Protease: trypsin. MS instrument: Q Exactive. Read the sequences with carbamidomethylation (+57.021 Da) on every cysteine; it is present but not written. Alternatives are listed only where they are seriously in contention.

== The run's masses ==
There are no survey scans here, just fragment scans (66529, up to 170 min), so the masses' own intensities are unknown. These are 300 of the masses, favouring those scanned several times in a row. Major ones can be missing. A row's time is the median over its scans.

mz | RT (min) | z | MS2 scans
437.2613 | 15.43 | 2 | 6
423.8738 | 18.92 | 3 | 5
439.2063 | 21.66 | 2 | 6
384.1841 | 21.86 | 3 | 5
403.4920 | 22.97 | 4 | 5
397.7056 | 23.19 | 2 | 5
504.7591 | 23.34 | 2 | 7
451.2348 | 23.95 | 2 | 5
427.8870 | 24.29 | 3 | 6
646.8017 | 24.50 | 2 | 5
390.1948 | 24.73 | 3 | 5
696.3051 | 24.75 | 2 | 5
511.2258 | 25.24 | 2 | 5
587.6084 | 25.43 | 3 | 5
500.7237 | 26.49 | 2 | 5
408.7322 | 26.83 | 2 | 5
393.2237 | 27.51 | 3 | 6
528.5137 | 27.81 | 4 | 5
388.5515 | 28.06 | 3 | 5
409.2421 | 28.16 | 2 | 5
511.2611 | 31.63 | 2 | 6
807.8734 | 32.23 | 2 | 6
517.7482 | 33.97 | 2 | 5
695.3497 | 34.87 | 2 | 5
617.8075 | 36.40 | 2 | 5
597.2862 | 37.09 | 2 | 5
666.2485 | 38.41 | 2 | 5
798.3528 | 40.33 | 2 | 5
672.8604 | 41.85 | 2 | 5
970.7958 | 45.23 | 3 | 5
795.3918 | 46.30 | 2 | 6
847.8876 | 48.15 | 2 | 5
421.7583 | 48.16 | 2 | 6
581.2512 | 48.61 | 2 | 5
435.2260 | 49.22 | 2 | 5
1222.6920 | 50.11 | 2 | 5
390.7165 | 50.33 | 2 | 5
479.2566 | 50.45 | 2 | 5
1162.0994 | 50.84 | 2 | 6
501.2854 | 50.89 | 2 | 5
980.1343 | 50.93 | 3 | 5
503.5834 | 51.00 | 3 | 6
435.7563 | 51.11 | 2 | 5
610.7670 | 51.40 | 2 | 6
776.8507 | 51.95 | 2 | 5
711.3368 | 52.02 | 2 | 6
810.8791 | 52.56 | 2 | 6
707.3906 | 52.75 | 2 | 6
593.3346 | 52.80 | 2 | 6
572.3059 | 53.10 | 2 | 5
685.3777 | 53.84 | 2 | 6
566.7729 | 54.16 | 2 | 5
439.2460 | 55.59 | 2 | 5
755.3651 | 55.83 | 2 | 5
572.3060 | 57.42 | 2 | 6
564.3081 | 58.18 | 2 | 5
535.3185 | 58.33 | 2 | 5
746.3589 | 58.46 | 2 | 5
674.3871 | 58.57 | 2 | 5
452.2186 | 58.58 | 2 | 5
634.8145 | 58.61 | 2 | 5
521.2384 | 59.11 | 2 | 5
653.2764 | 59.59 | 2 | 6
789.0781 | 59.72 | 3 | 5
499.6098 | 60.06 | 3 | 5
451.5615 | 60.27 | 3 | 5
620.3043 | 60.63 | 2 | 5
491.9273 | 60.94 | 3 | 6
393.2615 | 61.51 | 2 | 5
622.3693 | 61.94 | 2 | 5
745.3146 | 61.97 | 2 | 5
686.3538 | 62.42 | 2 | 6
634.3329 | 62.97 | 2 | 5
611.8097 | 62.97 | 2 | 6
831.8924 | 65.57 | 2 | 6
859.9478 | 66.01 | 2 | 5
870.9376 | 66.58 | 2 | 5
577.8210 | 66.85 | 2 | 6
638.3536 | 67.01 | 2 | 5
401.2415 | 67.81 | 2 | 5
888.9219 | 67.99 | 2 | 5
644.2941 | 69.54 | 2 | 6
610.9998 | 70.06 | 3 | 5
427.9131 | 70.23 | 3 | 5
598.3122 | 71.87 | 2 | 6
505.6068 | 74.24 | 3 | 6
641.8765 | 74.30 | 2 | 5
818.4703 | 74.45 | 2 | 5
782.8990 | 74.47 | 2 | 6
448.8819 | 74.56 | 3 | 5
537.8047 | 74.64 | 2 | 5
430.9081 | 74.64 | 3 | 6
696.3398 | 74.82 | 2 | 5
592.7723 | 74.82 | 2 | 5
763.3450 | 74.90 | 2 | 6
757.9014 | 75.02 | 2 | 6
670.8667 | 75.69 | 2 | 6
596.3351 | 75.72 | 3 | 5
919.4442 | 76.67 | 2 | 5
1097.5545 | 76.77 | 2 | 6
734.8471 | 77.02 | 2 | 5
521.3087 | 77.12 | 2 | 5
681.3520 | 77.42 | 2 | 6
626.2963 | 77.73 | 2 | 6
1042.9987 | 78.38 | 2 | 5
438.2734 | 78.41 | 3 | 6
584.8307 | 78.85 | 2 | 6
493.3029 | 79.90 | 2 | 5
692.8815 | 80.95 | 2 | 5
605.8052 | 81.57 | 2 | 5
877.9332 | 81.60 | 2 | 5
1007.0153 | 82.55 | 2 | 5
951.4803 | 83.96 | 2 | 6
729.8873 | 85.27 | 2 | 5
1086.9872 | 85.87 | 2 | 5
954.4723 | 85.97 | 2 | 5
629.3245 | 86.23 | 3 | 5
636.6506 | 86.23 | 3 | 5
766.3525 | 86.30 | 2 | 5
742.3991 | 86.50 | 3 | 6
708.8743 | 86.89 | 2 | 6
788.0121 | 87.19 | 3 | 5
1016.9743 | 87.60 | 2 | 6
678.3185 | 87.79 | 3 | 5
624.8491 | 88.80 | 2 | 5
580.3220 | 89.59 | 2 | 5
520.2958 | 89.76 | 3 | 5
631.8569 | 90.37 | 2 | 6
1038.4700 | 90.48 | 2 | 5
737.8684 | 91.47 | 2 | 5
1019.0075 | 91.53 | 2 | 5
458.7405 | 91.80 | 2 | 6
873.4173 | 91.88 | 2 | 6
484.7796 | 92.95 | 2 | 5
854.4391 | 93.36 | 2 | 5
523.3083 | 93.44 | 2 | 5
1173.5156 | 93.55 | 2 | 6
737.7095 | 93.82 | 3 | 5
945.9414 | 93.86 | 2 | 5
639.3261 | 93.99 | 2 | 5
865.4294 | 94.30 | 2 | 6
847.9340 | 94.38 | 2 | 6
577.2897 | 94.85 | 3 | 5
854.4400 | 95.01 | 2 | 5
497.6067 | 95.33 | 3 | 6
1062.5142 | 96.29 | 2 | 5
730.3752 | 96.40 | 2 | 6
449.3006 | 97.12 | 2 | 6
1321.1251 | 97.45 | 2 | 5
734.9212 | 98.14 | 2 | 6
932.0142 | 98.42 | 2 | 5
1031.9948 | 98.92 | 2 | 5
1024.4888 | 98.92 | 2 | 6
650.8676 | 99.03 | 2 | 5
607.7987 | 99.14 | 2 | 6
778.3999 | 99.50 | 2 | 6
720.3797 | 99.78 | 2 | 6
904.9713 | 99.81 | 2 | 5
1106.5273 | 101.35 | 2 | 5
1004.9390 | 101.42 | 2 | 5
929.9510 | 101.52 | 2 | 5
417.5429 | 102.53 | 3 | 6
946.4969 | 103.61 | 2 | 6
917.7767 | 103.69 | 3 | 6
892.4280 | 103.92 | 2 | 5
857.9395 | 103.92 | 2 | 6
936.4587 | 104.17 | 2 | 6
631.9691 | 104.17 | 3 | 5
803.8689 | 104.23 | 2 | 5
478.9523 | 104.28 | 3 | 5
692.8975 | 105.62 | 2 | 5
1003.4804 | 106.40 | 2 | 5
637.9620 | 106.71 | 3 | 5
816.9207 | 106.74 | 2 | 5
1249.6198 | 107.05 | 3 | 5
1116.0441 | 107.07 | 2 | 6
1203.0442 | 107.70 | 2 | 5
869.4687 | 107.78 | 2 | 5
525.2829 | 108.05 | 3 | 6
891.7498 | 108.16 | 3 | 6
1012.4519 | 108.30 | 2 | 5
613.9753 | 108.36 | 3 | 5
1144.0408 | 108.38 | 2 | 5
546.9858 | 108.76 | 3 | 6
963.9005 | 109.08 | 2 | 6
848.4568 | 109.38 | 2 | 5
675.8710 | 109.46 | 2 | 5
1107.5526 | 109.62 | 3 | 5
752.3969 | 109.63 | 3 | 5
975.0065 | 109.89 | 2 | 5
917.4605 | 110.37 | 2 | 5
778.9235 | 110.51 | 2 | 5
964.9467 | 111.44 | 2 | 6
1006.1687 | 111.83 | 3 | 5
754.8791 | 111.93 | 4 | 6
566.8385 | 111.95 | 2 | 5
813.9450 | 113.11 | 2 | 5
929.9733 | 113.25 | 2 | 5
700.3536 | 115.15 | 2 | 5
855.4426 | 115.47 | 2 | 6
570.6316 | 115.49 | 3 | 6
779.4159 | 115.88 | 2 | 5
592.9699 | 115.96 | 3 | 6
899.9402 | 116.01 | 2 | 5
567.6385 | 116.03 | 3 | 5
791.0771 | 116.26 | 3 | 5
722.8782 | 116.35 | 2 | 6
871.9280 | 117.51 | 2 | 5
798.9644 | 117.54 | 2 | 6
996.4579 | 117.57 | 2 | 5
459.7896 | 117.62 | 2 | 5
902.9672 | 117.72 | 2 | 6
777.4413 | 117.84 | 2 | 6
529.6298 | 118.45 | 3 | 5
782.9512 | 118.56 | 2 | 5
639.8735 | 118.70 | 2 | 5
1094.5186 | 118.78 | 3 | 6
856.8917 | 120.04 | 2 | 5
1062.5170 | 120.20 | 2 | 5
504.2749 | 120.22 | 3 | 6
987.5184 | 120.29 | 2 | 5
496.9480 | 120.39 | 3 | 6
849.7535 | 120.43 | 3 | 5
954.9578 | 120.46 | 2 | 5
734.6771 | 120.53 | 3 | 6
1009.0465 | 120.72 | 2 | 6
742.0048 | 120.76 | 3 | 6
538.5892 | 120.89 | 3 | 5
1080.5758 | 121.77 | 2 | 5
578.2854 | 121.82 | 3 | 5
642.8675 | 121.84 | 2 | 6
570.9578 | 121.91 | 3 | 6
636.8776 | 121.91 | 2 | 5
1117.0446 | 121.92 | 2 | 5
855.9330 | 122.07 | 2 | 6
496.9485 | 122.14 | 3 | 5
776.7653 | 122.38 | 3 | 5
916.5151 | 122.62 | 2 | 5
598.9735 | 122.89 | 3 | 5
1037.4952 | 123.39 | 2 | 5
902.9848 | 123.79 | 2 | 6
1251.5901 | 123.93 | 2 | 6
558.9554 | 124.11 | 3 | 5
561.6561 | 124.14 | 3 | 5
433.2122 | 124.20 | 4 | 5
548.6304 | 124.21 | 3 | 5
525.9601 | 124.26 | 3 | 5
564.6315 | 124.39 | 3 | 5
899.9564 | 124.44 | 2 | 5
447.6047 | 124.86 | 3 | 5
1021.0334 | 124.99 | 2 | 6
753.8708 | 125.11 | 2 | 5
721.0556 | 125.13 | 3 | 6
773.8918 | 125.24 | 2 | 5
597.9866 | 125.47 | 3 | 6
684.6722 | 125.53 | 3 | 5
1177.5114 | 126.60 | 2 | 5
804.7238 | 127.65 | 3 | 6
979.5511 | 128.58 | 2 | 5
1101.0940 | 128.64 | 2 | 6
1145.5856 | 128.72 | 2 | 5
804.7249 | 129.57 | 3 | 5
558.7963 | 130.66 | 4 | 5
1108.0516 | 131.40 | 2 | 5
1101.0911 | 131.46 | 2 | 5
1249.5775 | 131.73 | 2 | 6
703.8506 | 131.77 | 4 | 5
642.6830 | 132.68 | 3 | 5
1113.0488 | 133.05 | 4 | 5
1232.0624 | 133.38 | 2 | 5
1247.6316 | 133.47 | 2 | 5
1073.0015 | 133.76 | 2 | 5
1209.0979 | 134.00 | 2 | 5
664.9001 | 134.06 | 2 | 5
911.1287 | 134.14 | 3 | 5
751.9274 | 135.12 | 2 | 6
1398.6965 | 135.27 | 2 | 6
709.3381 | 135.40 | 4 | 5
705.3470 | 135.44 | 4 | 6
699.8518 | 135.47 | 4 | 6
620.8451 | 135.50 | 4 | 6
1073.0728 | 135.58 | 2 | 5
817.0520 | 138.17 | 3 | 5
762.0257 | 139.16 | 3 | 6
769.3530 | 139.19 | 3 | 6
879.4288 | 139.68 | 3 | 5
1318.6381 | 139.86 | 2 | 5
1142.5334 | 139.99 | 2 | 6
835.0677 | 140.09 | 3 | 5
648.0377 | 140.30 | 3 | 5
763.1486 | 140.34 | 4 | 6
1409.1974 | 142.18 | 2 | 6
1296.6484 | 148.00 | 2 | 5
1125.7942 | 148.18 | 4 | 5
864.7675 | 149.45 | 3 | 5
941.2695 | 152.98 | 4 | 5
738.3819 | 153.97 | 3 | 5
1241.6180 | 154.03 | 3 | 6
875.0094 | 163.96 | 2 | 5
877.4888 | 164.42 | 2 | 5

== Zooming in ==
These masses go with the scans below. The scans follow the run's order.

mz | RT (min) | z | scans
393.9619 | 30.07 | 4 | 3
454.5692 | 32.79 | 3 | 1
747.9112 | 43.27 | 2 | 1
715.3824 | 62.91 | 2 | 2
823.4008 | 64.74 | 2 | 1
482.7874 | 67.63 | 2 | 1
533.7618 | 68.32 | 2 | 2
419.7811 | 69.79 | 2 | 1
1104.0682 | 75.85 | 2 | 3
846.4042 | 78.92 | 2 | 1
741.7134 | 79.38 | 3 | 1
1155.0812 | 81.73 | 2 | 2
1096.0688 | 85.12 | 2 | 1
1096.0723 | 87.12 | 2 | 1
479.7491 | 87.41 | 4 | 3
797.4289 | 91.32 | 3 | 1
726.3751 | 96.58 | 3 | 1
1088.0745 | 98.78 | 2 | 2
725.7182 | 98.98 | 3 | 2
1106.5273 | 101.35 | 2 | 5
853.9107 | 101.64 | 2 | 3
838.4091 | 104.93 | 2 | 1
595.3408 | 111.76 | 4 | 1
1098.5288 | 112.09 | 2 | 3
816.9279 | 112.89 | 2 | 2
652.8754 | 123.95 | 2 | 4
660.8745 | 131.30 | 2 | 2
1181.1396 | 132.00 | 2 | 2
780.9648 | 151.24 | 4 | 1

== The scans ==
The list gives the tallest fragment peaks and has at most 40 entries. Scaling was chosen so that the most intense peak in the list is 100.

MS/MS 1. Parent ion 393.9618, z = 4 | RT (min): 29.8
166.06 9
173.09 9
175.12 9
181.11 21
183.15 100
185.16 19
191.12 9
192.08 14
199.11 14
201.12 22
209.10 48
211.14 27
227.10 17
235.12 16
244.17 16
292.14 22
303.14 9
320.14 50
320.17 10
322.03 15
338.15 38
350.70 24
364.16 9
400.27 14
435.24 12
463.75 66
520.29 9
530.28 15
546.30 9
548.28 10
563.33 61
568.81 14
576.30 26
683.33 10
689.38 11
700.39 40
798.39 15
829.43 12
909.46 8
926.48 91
Peak annotations: 244.17 = y(2) | 400.27 = y(3) | 563.33 = y(4) | 700.39 = y(5) | 350.70 = y(5)++ | 829.43 = y(6) | 926.48 = y(7) | 463.75 = y(7)++ | 520.29 = y(8)++ | 568.81 = y(9)++ | 546.30 = y(4)-NH3 | 909.46 = y(7)-NH3 | 201.12 = a(2) | 181.11 = AH-CO internal | 183.15 = PI-CO internal | 199.11 = PE-CO internal | 209.10 = AH internal | 211.14 = PI internal | 227.10 = PE internal | 235.12 = HP internal | 320.14 = EAH-H2O internal | 320.17 = YR internal | 338.15 = EAH internal | 364.16 = PEH internal | 683.33 = PEHYR internal
Match: VEAHPIPEHYRPK
Certainty: 99%

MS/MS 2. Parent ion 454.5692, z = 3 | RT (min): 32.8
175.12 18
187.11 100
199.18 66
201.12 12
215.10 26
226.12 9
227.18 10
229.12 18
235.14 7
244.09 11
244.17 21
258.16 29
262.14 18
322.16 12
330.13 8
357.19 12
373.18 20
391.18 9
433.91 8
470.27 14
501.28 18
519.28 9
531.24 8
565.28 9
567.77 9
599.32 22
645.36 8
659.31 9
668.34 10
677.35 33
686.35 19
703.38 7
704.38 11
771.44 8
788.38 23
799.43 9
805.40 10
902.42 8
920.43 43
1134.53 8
Peak annotations: 262.14 = y(2) | 391.18 = y(3) | 519.28 = y(4) | 677.35 = y(6) | 805.40 = y(7) | 920.43 = y(8) | 1134.53 = y(10) | 567.77 = y(10)++ | 227.18 = b(2) | 788.38 = y(7)-NH3 | 902.42 = y(8)-H2O | 199.18 = a(2) | 330.13 = DVD internal
Match: IIDVDQGTKEDK via the M+1 peak
Certainty: 99%

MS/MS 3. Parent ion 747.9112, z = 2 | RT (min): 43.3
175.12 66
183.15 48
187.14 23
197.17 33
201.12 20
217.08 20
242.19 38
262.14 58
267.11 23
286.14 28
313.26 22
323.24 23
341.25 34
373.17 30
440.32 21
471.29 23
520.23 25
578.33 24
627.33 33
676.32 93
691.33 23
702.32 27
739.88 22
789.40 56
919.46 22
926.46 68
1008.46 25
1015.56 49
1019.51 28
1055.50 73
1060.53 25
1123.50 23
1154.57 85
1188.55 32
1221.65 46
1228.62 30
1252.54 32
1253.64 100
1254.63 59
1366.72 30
Peak annotations: 262.14 = y(2) | 520.23 = y(4) | 676.32 = y(6) | 789.40 = y(7) | 926.46 = y(8) | 1055.50 = y(9) | 1154.57 = y(10) | 1253.64 = y(11) | 627.33 = y(11)++ | 1366.72 = y(12) | 242.19 = b(2) | 341.25 = b(3) | 440.32 = b(4) | 373.17 = y(3)-H2O | 323.24 = b(3)-H2O | 313.26 = a(3) | 267.11 = EH internal | 286.14 = GVE internal
Match: KIVVEHLGVEEDK
Certainty: 99%

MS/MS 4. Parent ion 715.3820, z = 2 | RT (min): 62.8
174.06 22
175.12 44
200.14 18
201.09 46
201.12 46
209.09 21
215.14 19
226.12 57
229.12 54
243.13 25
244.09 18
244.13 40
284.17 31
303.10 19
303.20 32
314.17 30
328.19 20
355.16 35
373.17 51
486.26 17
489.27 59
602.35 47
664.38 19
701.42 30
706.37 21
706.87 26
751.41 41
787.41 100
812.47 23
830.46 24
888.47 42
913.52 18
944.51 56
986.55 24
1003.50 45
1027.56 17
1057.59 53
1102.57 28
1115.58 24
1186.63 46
Peak annotations: 175.12 = y(1) | 787.41 = y(6) | 986.55 = y(8) | 1115.58 = y(9) | 201.09 = b(2) | 314.17 = b(3) | 486.26 = y(4)-H2O
Match: AELEAKPWISER via the M+1 peak
Certainty: 80%

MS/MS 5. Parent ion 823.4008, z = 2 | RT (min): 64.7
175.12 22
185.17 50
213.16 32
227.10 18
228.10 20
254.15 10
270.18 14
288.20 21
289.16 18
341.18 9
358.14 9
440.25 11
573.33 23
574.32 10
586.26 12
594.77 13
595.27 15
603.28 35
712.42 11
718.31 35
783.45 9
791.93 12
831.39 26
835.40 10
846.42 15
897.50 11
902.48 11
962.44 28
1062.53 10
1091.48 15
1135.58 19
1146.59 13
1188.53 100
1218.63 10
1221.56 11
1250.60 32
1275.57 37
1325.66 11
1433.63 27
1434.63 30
Peak annotations: 175.12 = y(1) | 289.16 = y(2) | 603.28 = y(5) | 718.31 = y(6) | 831.39 = y(7) | 962.44 = y(8) | 1091.48 = y(9) | 1188.53 = y(10) | 594.77 = y(10)++ | 1275.57 = y(11) | 1433.63 = y(13) | 213.16 = b(2) | 270.18 = b(3) | 586.26 = y(5)-NH3 | 440.25 = b(5)-H2O | 185.17 = a(2) | 227.10 = PE internal | 358.14 = PEM internal | 595.27 = y(10)++ 13C | 1434.63 = y(13) 13C
Match: VLGTSPEMIDNAENR
Certainty: 99%

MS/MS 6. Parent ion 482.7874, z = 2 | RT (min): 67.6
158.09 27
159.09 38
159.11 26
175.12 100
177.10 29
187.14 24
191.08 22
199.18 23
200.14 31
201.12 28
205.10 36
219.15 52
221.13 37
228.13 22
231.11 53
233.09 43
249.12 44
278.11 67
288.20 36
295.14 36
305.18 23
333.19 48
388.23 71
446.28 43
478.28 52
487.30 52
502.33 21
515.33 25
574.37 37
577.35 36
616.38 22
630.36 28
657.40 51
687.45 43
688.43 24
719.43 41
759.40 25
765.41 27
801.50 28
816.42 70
Peak annotations: 333.19 = y(2) | 446.28 = y(3) | 574.37 = y(4) | 801.50 = y(6) | 278.11 = b(2) | 159.09 = W immonium
Match: YNIKIWK
Certainty: 98%

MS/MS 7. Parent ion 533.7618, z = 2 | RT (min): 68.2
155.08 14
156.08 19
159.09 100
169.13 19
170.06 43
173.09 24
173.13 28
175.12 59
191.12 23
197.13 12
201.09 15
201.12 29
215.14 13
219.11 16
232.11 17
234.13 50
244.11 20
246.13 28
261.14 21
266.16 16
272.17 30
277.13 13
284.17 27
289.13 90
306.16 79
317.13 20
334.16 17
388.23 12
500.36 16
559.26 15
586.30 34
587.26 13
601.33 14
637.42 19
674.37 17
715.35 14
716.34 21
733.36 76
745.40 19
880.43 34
Peak annotations: 284.17 = y(2) | 586.30 = y(5) | 733.36 = y(6) | 880.43 = y(7) | 334.16 = b(2) | 266.16 = y(2)-H2O | 715.35 = y(6)-H2O | 716.34 = y(6)-NH3 | 306.16 = a(2) | 159.09 = W immonium
Match: WFFSTNHK
Certainty: 98%

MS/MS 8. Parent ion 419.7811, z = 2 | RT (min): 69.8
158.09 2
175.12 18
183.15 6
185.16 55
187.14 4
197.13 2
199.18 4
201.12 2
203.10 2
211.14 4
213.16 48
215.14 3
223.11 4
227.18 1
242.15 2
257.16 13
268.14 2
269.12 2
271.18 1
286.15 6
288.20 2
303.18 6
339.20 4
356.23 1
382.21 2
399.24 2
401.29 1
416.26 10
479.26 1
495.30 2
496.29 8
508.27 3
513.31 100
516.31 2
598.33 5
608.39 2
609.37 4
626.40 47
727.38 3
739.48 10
Peak annotations: 175.12 = y(1) | 303.18 = y(2) | 513.31 = y(4) | 257.16 = y(4)++ | 626.40 = y(5) | 739.48 = y(6) | 213.16 = b(2) | 158.09 = y(1)-NH3 | 286.15 = y(2)-NH3 | 495.30 = y(4)-H2O | 496.29 = y(4)-NH3 | 609.37 = y(5)-NH3 | 185.16 = a(2) | 183.15 = LP-CO internal | 199.18 = LI-CO internal | 211.14 = LP internal | 227.18 = LI internal | 339.20 = LPQ internal
Match: VLILPQR
Certainty: 40%
Alternative assignments: VLILQPR (25%)
The order of two neighbouring residues is in doubt.

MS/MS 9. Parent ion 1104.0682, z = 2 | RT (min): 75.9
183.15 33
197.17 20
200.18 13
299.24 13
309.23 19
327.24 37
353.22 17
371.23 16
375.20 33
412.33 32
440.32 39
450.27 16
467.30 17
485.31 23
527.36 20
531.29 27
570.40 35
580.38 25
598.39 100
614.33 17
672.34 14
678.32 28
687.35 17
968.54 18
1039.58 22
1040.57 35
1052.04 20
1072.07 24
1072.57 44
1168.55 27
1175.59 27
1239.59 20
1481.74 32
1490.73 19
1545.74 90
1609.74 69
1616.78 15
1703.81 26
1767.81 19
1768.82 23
Peak annotations: 375.20 = y(3) | 531.29 = y(5) | 678.32 = y(6) | 1168.55 = y(10) | 1239.59 = y(11) | 1609.74 = y(15) | 1767.81 = y(17) | 327.24 = b(3) | 440.32 = b(4) | 527.36 = b(5) | 598.39 = b(6) | 968.54 = b(10) | 1039.58 = b(11) | 614.33 = y(6)-CH4SO | 1175.59 = y(11)-CH4SO | 1545.74 = y(15)-CH4SO | 1616.78 = y(16)-CH4SO | 1703.81 = y(17)-CH4SO | 309.23 = b(3)-H2O | 580.38 = b(6)-H2O | 200.18 = a(2) | 299.24 = a(3) | 412.33 = a(4) | 570.40 = a(6) | 1072.07 = p-CH4SO++ | 371.23 = VISA internal | 1072.57 = p-CH4SO++ 13C | 1768.82 = y(17) 13C
Match: KVVISAPSADAPM[Oxidation]FVM[Oxidation]GVNNK
Certainty: 90%

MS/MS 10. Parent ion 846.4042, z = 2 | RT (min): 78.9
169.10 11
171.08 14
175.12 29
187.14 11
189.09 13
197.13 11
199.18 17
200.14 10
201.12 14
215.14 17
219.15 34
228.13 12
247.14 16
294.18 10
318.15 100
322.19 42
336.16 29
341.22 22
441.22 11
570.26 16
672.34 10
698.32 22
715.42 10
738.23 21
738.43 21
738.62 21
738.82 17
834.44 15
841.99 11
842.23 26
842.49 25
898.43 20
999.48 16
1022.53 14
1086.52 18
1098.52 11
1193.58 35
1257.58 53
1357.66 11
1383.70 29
Peak annotations: 294.18 = y(2) | 441.22 = y(3) | 570.26 = y(4) | 698.32 = y(5) | 898.43 = y(7) | 999.48 = y(8) | 1086.52 = y(9) | 1257.58 = y(11) | 189.09 = b(2) | 336.16 = b(3) | 834.44 = y(7)-CH4SO | 1193.58 = y(11)-CH4SO | 171.08 = b(2)-H2O | 318.15 = b(3)-H2O
Match: STFVGNSTSIQEM[Oxidation]FK
Certainty: 99%

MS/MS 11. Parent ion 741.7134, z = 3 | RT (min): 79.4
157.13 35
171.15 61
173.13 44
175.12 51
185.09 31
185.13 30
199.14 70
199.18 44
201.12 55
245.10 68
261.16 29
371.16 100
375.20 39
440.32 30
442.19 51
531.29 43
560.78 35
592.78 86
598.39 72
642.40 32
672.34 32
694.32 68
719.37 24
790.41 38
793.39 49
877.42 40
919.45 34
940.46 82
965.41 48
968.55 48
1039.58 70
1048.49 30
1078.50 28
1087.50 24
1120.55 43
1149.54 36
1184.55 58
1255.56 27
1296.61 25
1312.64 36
Compared with scan 9, the neutral mass is about 16.00 Da heavier. The peaks in common include scan 9's b(4), b(6), b(10), b(11), y(3) and y(5). Moved by the same mass: that scan's y(6) to 694.32, y(10) to 1184.55.
Peak annotations: 261.16 = y(2) | 375.20 = y(3) | 531.29 = y(5) | 694.32 = y(6) | 793.39 = y(7) | 940.46 = y(8) | 1087.50 = y(9) | 1184.55 = y(10) | 592.78 = y(10)++ | 440.32 = b(4) | 598.39 = b(6) | 968.55 = b(10) | 1039.58 = b(11) | 1120.55 = y(10)-CH4SO | 560.78 = y(10)-CH4SO++ | 371.16 = PSAD internal | 442.19 = PSADA internal
Match: KVVISAPSADAPM[Oxidation]FVM[Dioxidation]GVNNK
Certainty: 85%
Alternative assignments: KVVISAPSADAP[Oxidation]MFVM[Dioxidation]GVNNK (5%)
Same sequence; the site is what is uncertain.

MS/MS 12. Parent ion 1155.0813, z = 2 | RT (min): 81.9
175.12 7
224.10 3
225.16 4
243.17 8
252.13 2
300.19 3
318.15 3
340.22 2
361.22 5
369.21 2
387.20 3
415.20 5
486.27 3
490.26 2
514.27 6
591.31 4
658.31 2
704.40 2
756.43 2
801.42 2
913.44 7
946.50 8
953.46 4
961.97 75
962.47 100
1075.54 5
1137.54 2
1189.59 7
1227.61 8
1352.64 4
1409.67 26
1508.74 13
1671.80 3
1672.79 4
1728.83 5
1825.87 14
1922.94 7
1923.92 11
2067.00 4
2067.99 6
Peak annotations: none made
Match: unidentified

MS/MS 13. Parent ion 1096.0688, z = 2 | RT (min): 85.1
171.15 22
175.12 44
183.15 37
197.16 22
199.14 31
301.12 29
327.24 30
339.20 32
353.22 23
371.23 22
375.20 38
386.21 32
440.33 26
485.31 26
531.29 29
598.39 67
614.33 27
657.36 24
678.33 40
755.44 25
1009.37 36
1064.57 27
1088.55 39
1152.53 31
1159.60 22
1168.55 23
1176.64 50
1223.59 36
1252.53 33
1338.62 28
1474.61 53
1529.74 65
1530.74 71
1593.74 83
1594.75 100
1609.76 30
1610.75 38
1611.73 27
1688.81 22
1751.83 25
Against scan 9, this peptide measures about 16.00 Da lighter. Recurring here: scan 9's b(3), b(4), b(6), y(3), y(5) and y(6). Shifted by that mass: scan 9's y(11) to 1223.59, y(15) to 1593.74.
Peak annotations: 375.20 = y(3) | 531.29 = y(5) | 678.33 = y(6) | 1223.59 = y(11) | 1338.62 = y(12) | 1593.74 = y(15) | 327.24 = b(3) | 440.33 = b(4) | 598.39 = b(6) | 1159.60 = y(11)-CH4SO | 1529.74 = y(15)-CH4SO | 371.23 = VISA internal | 1530.74 = y(15)-CH4SO 13C | 1594.75 = y(15) 13C
Match: KVVISAPSADAPMFVM[Oxidation]GVNNK
Certainty: 90%

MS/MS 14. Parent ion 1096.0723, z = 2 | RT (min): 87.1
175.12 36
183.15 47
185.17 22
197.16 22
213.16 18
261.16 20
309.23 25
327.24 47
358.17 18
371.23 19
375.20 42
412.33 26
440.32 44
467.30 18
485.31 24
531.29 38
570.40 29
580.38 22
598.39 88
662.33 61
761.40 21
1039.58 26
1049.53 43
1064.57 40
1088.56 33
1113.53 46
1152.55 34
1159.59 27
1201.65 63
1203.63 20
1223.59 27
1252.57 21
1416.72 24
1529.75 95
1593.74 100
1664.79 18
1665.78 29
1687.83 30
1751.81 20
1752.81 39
The same precursor as scan 13, but 2 min later. A modification may sit on another residue here, which would move the fragments between the two sites. Recurring here: that scan's b(3), b(4), b(6), y(3), y(5), y(11) and y(15).
Peak annotations: 261.16 = y(2) | 375.20 = y(3) | 531.29 = y(5) | 662.33 = y(6) | 761.40 = y(7) | 1152.55 = y(10) | 1223.59 = y(11) | 1593.74 = y(15) | 1664.79 = y(16) | 1751.81 = y(17) | 327.24 = b(3) | 440.32 = b(4) | 598.39 = b(6) | 1039.58 = b(11) | 358.17 = y(3)-NH3 | 1088.56 = y(10)-CH4SO | 1159.59 = y(11)-CH4SO | 1529.75 = y(15)-CH4SO | 309.23 = b(3)-H2O | 580.38 = b(6)-H2O | 412.33 = a(4) | 570.40 = a(6) | 185.17 = VI-CO internal | 213.16 = VI internal | 371.23 = VISA internal | 1665.78 = y(16) 13C | 1752.81 = y(17) 13C
Match: KVVISAPSADAPM[Oxidation]FVMGVNNK
Certainty: 99%

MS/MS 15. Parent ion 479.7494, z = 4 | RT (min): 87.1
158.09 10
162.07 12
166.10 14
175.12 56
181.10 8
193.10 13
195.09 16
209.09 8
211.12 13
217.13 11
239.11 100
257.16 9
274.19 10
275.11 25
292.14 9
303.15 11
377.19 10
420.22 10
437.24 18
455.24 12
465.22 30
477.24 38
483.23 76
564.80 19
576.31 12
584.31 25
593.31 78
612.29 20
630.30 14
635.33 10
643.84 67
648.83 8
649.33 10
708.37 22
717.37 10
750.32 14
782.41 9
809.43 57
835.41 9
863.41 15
Peak annotations: 175.12 = y(1) | 274.19 = y(2) | 809.43 = y(6) | 564.80 = y(8)++ | 593.31 = y(9)++ | 643.84 = y(10)++ | 717.37 = y(11)++ | 239.11 = b(2) | 483.23 = b(4) | 630.30 = b(5) | 158.09 = y(1)-NH3 | 257.16 = y(2)-NH3 | 420.22 = y(3)-NH3 | 708.37 = y(11)-H2O++ | 465.22 = b(4)-H2O | 612.29 = b(5)-H2O | 211.12 = a(2) | 455.24 = a(4) | 377.19 = GYR internal
Match: HTPFFTGYRPQFYVR
Certainty: 99%

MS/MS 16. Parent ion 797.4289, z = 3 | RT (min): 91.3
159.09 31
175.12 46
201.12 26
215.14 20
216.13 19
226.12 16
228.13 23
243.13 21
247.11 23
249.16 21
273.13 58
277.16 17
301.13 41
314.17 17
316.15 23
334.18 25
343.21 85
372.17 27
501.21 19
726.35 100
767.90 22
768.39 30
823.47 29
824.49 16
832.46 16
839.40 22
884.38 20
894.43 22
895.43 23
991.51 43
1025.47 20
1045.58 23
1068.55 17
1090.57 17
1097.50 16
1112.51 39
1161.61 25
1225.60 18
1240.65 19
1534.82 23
Peak annotations: 175.12 = y(1) | 343.21 = y(3) | 726.35 = y(7) | 1068.55 = y(10) | 1534.82 = y(14) | 767.90 = y(14)++ | 301.13 = b(2) | 372.17 = b(3) | 501.21 = b(4) | 832.46 = b(14)++ | 273.13 = a(2) | 215.14 = EL-CO internal | 226.12 = PQ internal | 243.13 = EL internal | 314.17 = AEL internal | 159.09 = W immonium
Match: NWAELIKPQQLDVKPGNDPAR via the M+1 peak
Certainty: 85%

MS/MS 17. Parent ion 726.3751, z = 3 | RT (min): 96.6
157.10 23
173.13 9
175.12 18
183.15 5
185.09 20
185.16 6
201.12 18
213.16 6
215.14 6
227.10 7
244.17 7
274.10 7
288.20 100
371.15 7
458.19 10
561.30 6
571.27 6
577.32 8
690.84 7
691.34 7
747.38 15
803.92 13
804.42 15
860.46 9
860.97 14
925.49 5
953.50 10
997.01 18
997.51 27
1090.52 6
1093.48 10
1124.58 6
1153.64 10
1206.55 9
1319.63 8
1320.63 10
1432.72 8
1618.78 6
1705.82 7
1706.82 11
Peak annotations: none made
Match: not identified

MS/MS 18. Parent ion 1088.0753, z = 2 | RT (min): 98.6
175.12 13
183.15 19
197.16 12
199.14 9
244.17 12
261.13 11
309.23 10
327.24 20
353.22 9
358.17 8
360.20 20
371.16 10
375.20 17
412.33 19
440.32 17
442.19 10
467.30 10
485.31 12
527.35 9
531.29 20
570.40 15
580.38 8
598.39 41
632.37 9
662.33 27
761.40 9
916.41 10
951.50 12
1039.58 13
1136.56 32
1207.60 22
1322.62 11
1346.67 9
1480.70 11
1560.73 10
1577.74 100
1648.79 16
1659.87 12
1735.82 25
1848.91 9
Compared with scan 13, this peptide measures about 15.99 Da lighter. Recurring here: that scan's b(3), b(4), b(6), y(3) and y(5). Shifted by that mass: scan 13's y(6) to 662.33, y(11) to 1207.60, y(12) to 1322.62, y(15) to 1577.74.
Peak annotations: 375.20 = y(3) | 531.29 = y(5) | 662.33 = y(6) | 761.40 = y(7) | 1136.56 = y(10) | 1207.60 = y(11) | 1322.62 = y(12) | 1480.70 = y(14) | 1577.74 = y(15) | 1648.79 = y(16) | 1735.82 = y(17) | 1848.91 = y(18) | 327.24 = b(3) | 440.32 = b(4) | 527.35 = b(5) | 598.39 = b(6) | 1039.58 = b(11) | 358.17 = y(3)-NH3 | 1560.73 = y(15)-NH3 | 309.23 = b(3)-H2O | 580.38 = b(6)-H2O | 412.33 = a(4) | 570.40 = a(6) | 199.14 = VV internal | 371.16 = PSAD internal | 442.19 = PSADA internal
Match: KVVISAPSADAPMFVMGVNNK
Certainty: 99%

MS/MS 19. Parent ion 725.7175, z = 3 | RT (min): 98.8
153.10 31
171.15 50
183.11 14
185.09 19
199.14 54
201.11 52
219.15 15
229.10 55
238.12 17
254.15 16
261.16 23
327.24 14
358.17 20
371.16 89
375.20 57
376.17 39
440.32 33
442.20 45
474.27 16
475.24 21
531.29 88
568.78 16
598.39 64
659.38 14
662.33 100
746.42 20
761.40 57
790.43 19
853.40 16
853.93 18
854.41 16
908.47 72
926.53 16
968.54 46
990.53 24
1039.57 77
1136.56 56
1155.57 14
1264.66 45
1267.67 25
The same neutral mass as scan 18, in a different charge state and at about the same time. Recurring here: scan 18's b(4), b(6), b(11), y(3), y(5), y(6), y(7) and y(10).
Peak annotations: 261.16 = y(2) | 375.20 = y(3) | 474.27 = y(4) | 531.29 = y(5) | 662.33 = y(6) | 761.40 = y(7) | 908.47 = y(8) | 1136.56 = y(10) | 568.78 = y(10)++ | 327.24 = b(3) | 440.32 = b(4) | 598.39 = b(6) | 968.54 = b(10) | 1039.57 = b(11) | 1267.67 = b(13) | 358.17 = y(3)-NH3 | 171.15 = VV-CO internal | 185.09 = PS internal | 199.14 = VV internal | 201.11 = PM-CO internal | 229.10 = PM internal | 371.16 = PSAD internal | 376.17 = PMF internal | 442.20 = PSADA internal | 475.24 = PMFV internal
Match: KVVISAPSADAPMFVMGVNNK
Certainty: 99%

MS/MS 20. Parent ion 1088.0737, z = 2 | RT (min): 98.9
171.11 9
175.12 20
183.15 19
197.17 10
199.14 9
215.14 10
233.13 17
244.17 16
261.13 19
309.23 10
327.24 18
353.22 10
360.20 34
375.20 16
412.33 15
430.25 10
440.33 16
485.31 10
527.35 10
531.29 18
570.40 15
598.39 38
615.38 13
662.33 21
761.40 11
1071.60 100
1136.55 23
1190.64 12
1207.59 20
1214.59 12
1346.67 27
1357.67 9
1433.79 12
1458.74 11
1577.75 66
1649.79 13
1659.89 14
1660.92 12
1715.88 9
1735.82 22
The same neutral mass as scan 19, at another charge and at about the same time. The peaks in common include that scan's b(3), b(4), b(6), y(3), y(5), y(6), y(7) and y(10).
Peak annotations: 375.20 = y(3) | 531.29 = y(5) | 662.33 = y(6) | 761.40 = y(7) | 1136.55 = y(10) | 1207.59 = y(11) | 1577.75 = y(15) | 1735.82 = y(17) | 327.24 = b(3) | 440.33 = b(4) | 527.35 = b(5) | 598.39 = b(6) | 309.23 = b(3)-H2O | 412.33 = a(4) | 570.40 = a(6)
Match: KVVISAPSADAPMFVMGVNNK
Certainty: 99%

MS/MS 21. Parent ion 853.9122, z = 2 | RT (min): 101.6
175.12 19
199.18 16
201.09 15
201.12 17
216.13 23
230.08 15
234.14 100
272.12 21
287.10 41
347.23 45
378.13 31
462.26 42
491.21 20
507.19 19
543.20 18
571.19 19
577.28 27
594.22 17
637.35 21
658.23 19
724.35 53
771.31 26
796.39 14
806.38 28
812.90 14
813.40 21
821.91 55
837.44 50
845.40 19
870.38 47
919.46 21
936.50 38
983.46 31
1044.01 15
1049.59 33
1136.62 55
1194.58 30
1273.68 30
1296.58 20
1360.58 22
Peak annotations: 234.14 = y(2) | 347.23 = y(3) | 462.26 = y(4) | 577.28 = y(5) | 1136.62 = y(10) | 1273.68 = y(11) | 637.35 = y(11)++ | 796.39 = y(14)++ | 230.08 = b(2) | 287.10 = b(3) | 571.19 = b(5) | 1360.58 = b(12) | 216.13 = y(2)-H2O | 507.19 = b(5)-CH4SO | 1296.58 = b(12)-CH4SO | 543.20 = a(5) | 821.91 = p-CH4SO++ | 845.40 = p-NH3++ | 201.12 = LS internal
Match: DNGM[Oxidation]HALVIYDDLSK
Certainty: 99%

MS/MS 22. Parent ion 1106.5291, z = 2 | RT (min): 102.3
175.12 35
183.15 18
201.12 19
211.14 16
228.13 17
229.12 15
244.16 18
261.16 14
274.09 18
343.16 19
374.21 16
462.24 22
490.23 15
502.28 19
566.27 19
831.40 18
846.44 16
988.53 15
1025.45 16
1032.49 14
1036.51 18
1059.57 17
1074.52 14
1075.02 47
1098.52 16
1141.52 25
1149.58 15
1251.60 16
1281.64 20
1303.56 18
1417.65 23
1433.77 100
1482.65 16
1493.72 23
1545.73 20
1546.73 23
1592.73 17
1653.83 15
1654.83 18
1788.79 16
Peak annotations: 175.12 = y(1) | 566.27 = y(4) | 1251.60 = y(10) | 228.13 = b(3) | 343.16 = b(4) | 490.23 = b(5) | 846.44 = b(8) | 502.28 = y(4)-CH4SO | 1545.73 = y(13)-CH4SO | 462.24 = a(5) | 1074.52 = p-CH4SO++ | 1546.73 = y(13)-CH4SO 13C
Match: GGLDFLKDDENINSQPFM[Oxidation]R
Certainty: 30%
Alternative assignments: GGLDFLKDDENINSQP[Oxidation]FMR (10%)
Same sequence; the site is what is uncertain.

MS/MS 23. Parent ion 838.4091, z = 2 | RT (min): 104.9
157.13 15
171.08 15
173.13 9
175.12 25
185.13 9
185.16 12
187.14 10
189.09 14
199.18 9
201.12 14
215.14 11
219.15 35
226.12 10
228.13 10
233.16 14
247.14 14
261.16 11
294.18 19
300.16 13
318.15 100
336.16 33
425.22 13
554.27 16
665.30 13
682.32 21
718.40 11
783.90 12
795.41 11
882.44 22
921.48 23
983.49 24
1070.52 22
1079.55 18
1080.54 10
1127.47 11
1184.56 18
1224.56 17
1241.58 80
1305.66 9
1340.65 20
Against scan 10, the neutral mass is about 15.99 Da lighter. Shared peaks include scan 10's b(2), b(3) and y(2). Moved by the same mass: that scan's y(3) to 425.22, y(4) to 554.27, y(5) to 682.32, y(7) to 882.44, y(8) to 983.49.
Peak annotations: 294.18 = y(2) | 425.22 = y(3) | 554.27 = y(4) | 682.32 = y(5) | 795.41 = y(6) | 882.44 = y(7) | 983.49 = y(8) | 1070.52 = y(9) | 1184.56 = y(10) | 1241.58 = y(11) | 1340.65 = y(12) | 189.09 = b(2) | 336.16 = b(3) | 665.30 = y(5)-NH3 | 1224.56 = y(11)-NH3 | 171.08 = b(2)-H2O | 318.15 = b(3)-H2O | 173.13 = SI-CO internal | 201.12 = SI internal | 219.15 = FV-CO internal | 247.14 = FV internal
Match: STFVGNSTSIQEMFK
Certainty: 99%

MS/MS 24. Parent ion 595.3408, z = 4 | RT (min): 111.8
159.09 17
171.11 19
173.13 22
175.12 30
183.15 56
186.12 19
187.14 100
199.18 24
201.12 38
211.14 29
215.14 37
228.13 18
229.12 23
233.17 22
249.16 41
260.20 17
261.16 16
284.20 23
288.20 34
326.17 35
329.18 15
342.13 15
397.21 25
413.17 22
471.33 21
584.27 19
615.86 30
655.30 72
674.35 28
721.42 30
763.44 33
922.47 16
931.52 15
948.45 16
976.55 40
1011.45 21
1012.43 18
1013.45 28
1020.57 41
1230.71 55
Peak annotations: 471.33 = y(4) | 721.42 = y(6) | 1020.57 = y(9) | 1230.71 = y(11) | 615.86 = y(11)++ | 584.27 = b(5) | 655.30 = b(6) | 922.47 = b(9) | 284.20 = IGL internal | 326.17 = PID internal | 342.13 = PED internal | 397.21 = DAPI internal | 413.17 = PEDA internal
Match: NKPEDAPIGLIPIDAIYSPVKK
Certainty: 90%

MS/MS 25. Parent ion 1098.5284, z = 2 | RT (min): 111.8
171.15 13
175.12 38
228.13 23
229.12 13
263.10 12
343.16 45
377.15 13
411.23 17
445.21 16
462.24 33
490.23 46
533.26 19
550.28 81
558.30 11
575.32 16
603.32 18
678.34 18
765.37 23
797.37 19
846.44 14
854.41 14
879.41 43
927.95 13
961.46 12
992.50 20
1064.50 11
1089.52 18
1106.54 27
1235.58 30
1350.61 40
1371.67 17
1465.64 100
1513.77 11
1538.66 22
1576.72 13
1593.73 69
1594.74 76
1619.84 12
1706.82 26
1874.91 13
Peak annotations: 175.12 = y(1) | 550.28 = y(4) | 678.34 = y(5) | 765.37 = y(6) | 879.41 = y(7) | 992.50 = y(8) | 1106.54 = y(9) | 1235.58 = y(10) | 1350.61 = y(11) | 1465.64 = y(12) | 1593.73 = y(13) | 797.37 = y(13)++ | 1706.82 = y(14) | 228.13 = b(3) | 343.16 = b(4) | 490.23 = b(5) | 603.32 = b(6) | 846.44 = b(8) | 961.46 = b(9) | 533.26 = y(4)-NH3 | 462.24 = a(5) | 575.32 = a(6) | 1089.52 = p-H2O++ | 229.12 = LD internal | 263.10 = DF internal | 1594.74 = y(13) 13C
Match: GGLDFLKDDENINSQPFMR
Certainty: 99%

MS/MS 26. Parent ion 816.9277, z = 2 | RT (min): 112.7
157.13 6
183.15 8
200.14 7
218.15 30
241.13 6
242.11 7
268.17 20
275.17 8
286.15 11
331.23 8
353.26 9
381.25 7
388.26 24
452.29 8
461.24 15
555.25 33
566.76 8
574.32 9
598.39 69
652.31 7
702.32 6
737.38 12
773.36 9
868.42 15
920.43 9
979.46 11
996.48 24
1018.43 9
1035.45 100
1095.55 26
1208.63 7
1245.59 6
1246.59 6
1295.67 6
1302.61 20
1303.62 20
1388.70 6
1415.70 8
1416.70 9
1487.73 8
Peak annotations: 218.15 = y(2) | 331.23 = y(3) | 388.26 = y(4) | 598.39 = y(6) | 286.15 = b(2) | 555.25 = b(5) | 702.32 = b(6) | 773.36 = b(7) | 920.43 = b(8) | 1035.45 = b(9) | 566.76 = b(10)++ | 1245.59 = b(11) | 1302.61 = b(12) | 1415.70 = b(13) | 200.14 = y(2)-H2O | 1018.43 = b(9)-NH3 | 268.17 = PLG internal | 381.25 = PLGL internal | 452.29 = PLGLA internal | 1246.59 = b(11) 13C | 1303.62 = b(12) 13C | 1416.70 = b(13) 13C
Match: REPGDFAFDPLGLAK
Certainty: 99%

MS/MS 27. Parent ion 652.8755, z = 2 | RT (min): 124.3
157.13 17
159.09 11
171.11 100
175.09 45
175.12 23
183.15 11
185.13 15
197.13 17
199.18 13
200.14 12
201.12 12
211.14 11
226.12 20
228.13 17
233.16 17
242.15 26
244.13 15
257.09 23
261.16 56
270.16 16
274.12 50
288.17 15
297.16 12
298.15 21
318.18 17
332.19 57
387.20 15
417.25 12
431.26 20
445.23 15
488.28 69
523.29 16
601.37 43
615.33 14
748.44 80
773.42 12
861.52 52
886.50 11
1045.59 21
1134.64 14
Peak annotations: 261.16 = y(2) | 332.19 = y(3) | 431.26 = y(4) | 488.28 = y(5) | 601.37 = y(6) | 748.44 = y(7) | 861.52 = y(8) | 1134.64 = y(10) | 171.11 = b(2) | 242.15 = b(3) | 244.13 = y(2)-NH3 | 157.13 = LA-CO internal | 185.13 = LA internal | 228.13 = GVA internal | 274.12 = AW[Oxidation] internal | 318.18 = FLG internal | 387.20 = LAW[Oxidation] internal | 417.25 = FLGV internal | 159.09 = W immonium
Match: GLAW[Oxidation]LFLGVANK
Certainty: 90%

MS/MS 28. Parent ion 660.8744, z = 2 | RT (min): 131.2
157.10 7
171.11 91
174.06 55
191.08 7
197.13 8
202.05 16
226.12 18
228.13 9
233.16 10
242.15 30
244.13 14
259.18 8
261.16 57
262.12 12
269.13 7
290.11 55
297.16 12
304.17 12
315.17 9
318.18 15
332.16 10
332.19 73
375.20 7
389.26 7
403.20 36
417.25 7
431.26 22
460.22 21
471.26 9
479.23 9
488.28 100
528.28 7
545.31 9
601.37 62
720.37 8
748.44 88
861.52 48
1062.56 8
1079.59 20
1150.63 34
Against scan 27, this peptide measures about 16.00 Da heavier. Recurring here: that scan's b(3), y(2), y(3), y(4), y(5), y(6), y(7) and y(8). Moved by the same mass: that scan's y(10) to 1150.63.
Peak annotations: 261.16 = y(2) | 332.19 = y(3) | 431.26 = y(4) | 488.28 = y(5) | 601.37 = y(6) | 748.44 = y(7) | 861.52 = y(8) | 1079.59 = y(9) | 1150.63 = y(10) | 171.11 = b(2) | 242.15 = b(3) | 460.22 = b(4) | 720.37 = b(6) | 244.13 = y(2)-NH3 | 315.17 = y(3)-NH3 | 471.26 = y(5)-NH3 | 1062.56 = y(9)-NH3 | 157.10 = GV internal | 228.13 = GVA internal | 262.12 = AW[Dioxidation]-CO internal | 290.11 = AW[Dioxidation] internal | 304.17 = W[Dioxidation]L-CO internal | 318.18 = FLG internal | 332.16 = W[Dioxidation]L internal | 403.20 = LAW[Dioxidation] internal | 417.25 = FLGV internal | 479.23 = W[Dioxidation]LF internal
Match: GLAW[Dioxidation]LFLGVANK
Certainty: 90%

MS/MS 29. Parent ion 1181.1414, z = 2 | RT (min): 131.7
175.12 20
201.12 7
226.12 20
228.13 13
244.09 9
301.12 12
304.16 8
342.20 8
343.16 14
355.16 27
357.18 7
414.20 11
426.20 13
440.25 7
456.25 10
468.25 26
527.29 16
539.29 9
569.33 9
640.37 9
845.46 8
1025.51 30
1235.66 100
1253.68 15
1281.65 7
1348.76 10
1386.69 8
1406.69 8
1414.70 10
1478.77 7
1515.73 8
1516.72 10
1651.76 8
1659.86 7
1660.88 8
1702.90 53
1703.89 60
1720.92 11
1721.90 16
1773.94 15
Peak annotations: none made
Match: no peptide assigned

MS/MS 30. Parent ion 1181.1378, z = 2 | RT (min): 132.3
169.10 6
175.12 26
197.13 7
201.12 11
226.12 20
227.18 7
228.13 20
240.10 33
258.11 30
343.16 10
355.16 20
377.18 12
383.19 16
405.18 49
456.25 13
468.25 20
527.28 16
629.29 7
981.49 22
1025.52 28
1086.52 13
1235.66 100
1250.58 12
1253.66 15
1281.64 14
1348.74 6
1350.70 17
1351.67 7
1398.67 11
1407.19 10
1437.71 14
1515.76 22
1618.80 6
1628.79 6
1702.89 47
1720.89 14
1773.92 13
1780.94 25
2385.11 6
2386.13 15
Peak annotations: 175.12 = y(1) | 1253.66 = y(10) | 1720.89 = y(14) | 227.18 = b(2) | 1025.52 = y(8)-H2O | 1235.66 = y(10)-H2O | 1348.74 = y(11)-H2O | 1702.89 = y(14)-H2O | 1773.92 = y(15)-H2O | 228.13 = AGV internal | 343.16 = DAGV internal | 355.16 = PQE internal | 468.25 = PQEI internal
Match: LLDAGVAPQEIPLPHEFLMNR via the M+1 peak
Certainty: 45%

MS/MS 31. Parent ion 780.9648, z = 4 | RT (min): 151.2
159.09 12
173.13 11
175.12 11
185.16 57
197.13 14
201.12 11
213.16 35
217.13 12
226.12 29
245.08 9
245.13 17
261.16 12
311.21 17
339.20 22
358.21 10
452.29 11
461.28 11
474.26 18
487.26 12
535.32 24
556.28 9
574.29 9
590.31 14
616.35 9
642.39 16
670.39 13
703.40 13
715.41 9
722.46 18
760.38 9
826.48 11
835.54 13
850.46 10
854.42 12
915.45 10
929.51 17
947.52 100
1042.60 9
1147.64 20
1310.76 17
Peak annotations: 261.16 = y(2) | 461.28 = y(4) | 590.31 = y(5) | 703.40 = y(6) | 850.46 = y(7) | 947.52 = y(8) | 474.26 = y(8)++ | 1147.64 = y(10) | 213.16 = b(2) | 835.54 = b(8) | 929.51 = y(8)-H2O | 535.32 = b(5)-NH3 | 185.16 = a(2) | 173.13 = LS-CO internal | 197.13 = VP internal | 201.12 = LS internal | 217.13 = PF-CO internal | 226.12 = PAG internal | 245.13 = PF internal | 339.20 = AAVP internal | 358.21 = PFI internal | 452.29 = PAGLI internal | 487.26 = PFIE internal | 574.29 = PFIES internal
Match: VIPNKLLGVLSM[Oxidation]AAVPAGLITVPFIESINK
Certainty: 90%

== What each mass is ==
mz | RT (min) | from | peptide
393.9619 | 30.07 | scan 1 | VEAHPIPEHYRPK
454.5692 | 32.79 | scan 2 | IIDVDQGTKEDK via the M+1 peak
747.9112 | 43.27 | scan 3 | KIVVEHLGVEEDK
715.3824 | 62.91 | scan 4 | AELEAKPWISER via the M+1 peak (uncertain)
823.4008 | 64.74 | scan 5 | VLGTSPEMIDNAENR
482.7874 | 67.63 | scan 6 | YNIKIWK
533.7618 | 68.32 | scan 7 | WFFSTNHK
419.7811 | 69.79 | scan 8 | VLILPQR (only a guess)
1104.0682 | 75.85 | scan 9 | KVVISAPSADAPM[Oxidation]FVM[Oxidation]GVNNK
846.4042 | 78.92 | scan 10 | STFVGNSTSIQEM[Oxidation]FK
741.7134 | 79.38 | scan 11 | KVVISAPSADAPM[Oxidation]FVM[Dioxidation]GVNNK (site uncertain)
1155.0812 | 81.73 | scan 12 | unlabelled
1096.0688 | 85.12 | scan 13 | KVVISAPSADAPMFVM[Oxidation]GVNNK
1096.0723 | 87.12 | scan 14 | KVVISAPSADAPM[Oxidation]FVMGVNNK
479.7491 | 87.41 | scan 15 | HTPFFTGYRPQFYVR
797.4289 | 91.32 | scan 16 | NWAELIKPQQLDVKPGNDPAR via the M+1 peak
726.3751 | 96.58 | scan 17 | unlabelled
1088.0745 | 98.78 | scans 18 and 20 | KVVISAPSADAPMFVMGVNNK
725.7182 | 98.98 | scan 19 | KVVISAPSADAPMFVMGVNNK
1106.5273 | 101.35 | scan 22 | GGLDFLKDDENINSQPFM[Oxidation]R (only a guess)
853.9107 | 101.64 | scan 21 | DNGM[Oxidation]HALVIYDDLSK
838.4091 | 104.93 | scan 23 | STFVGNSTSIQEMFK
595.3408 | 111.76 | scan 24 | NKPEDAPIGLIPIDAIYSPVKK
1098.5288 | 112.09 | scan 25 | GGLDFLKDDENINSQPFMR
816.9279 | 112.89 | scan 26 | REPGDFAFDPLGLAK
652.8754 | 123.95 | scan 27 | GLAW[Oxidation]LFLGVANK
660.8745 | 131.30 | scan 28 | GLAW[Dioxidation]LFLGVANK
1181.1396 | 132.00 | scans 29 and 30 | LLDAGVAPQEIPLPHEFLMNR via the M+1 peak (only a guess)
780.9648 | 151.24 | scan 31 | VIPNKLLGVLSM[Oxidation]AAVPAGLITVPFIESINK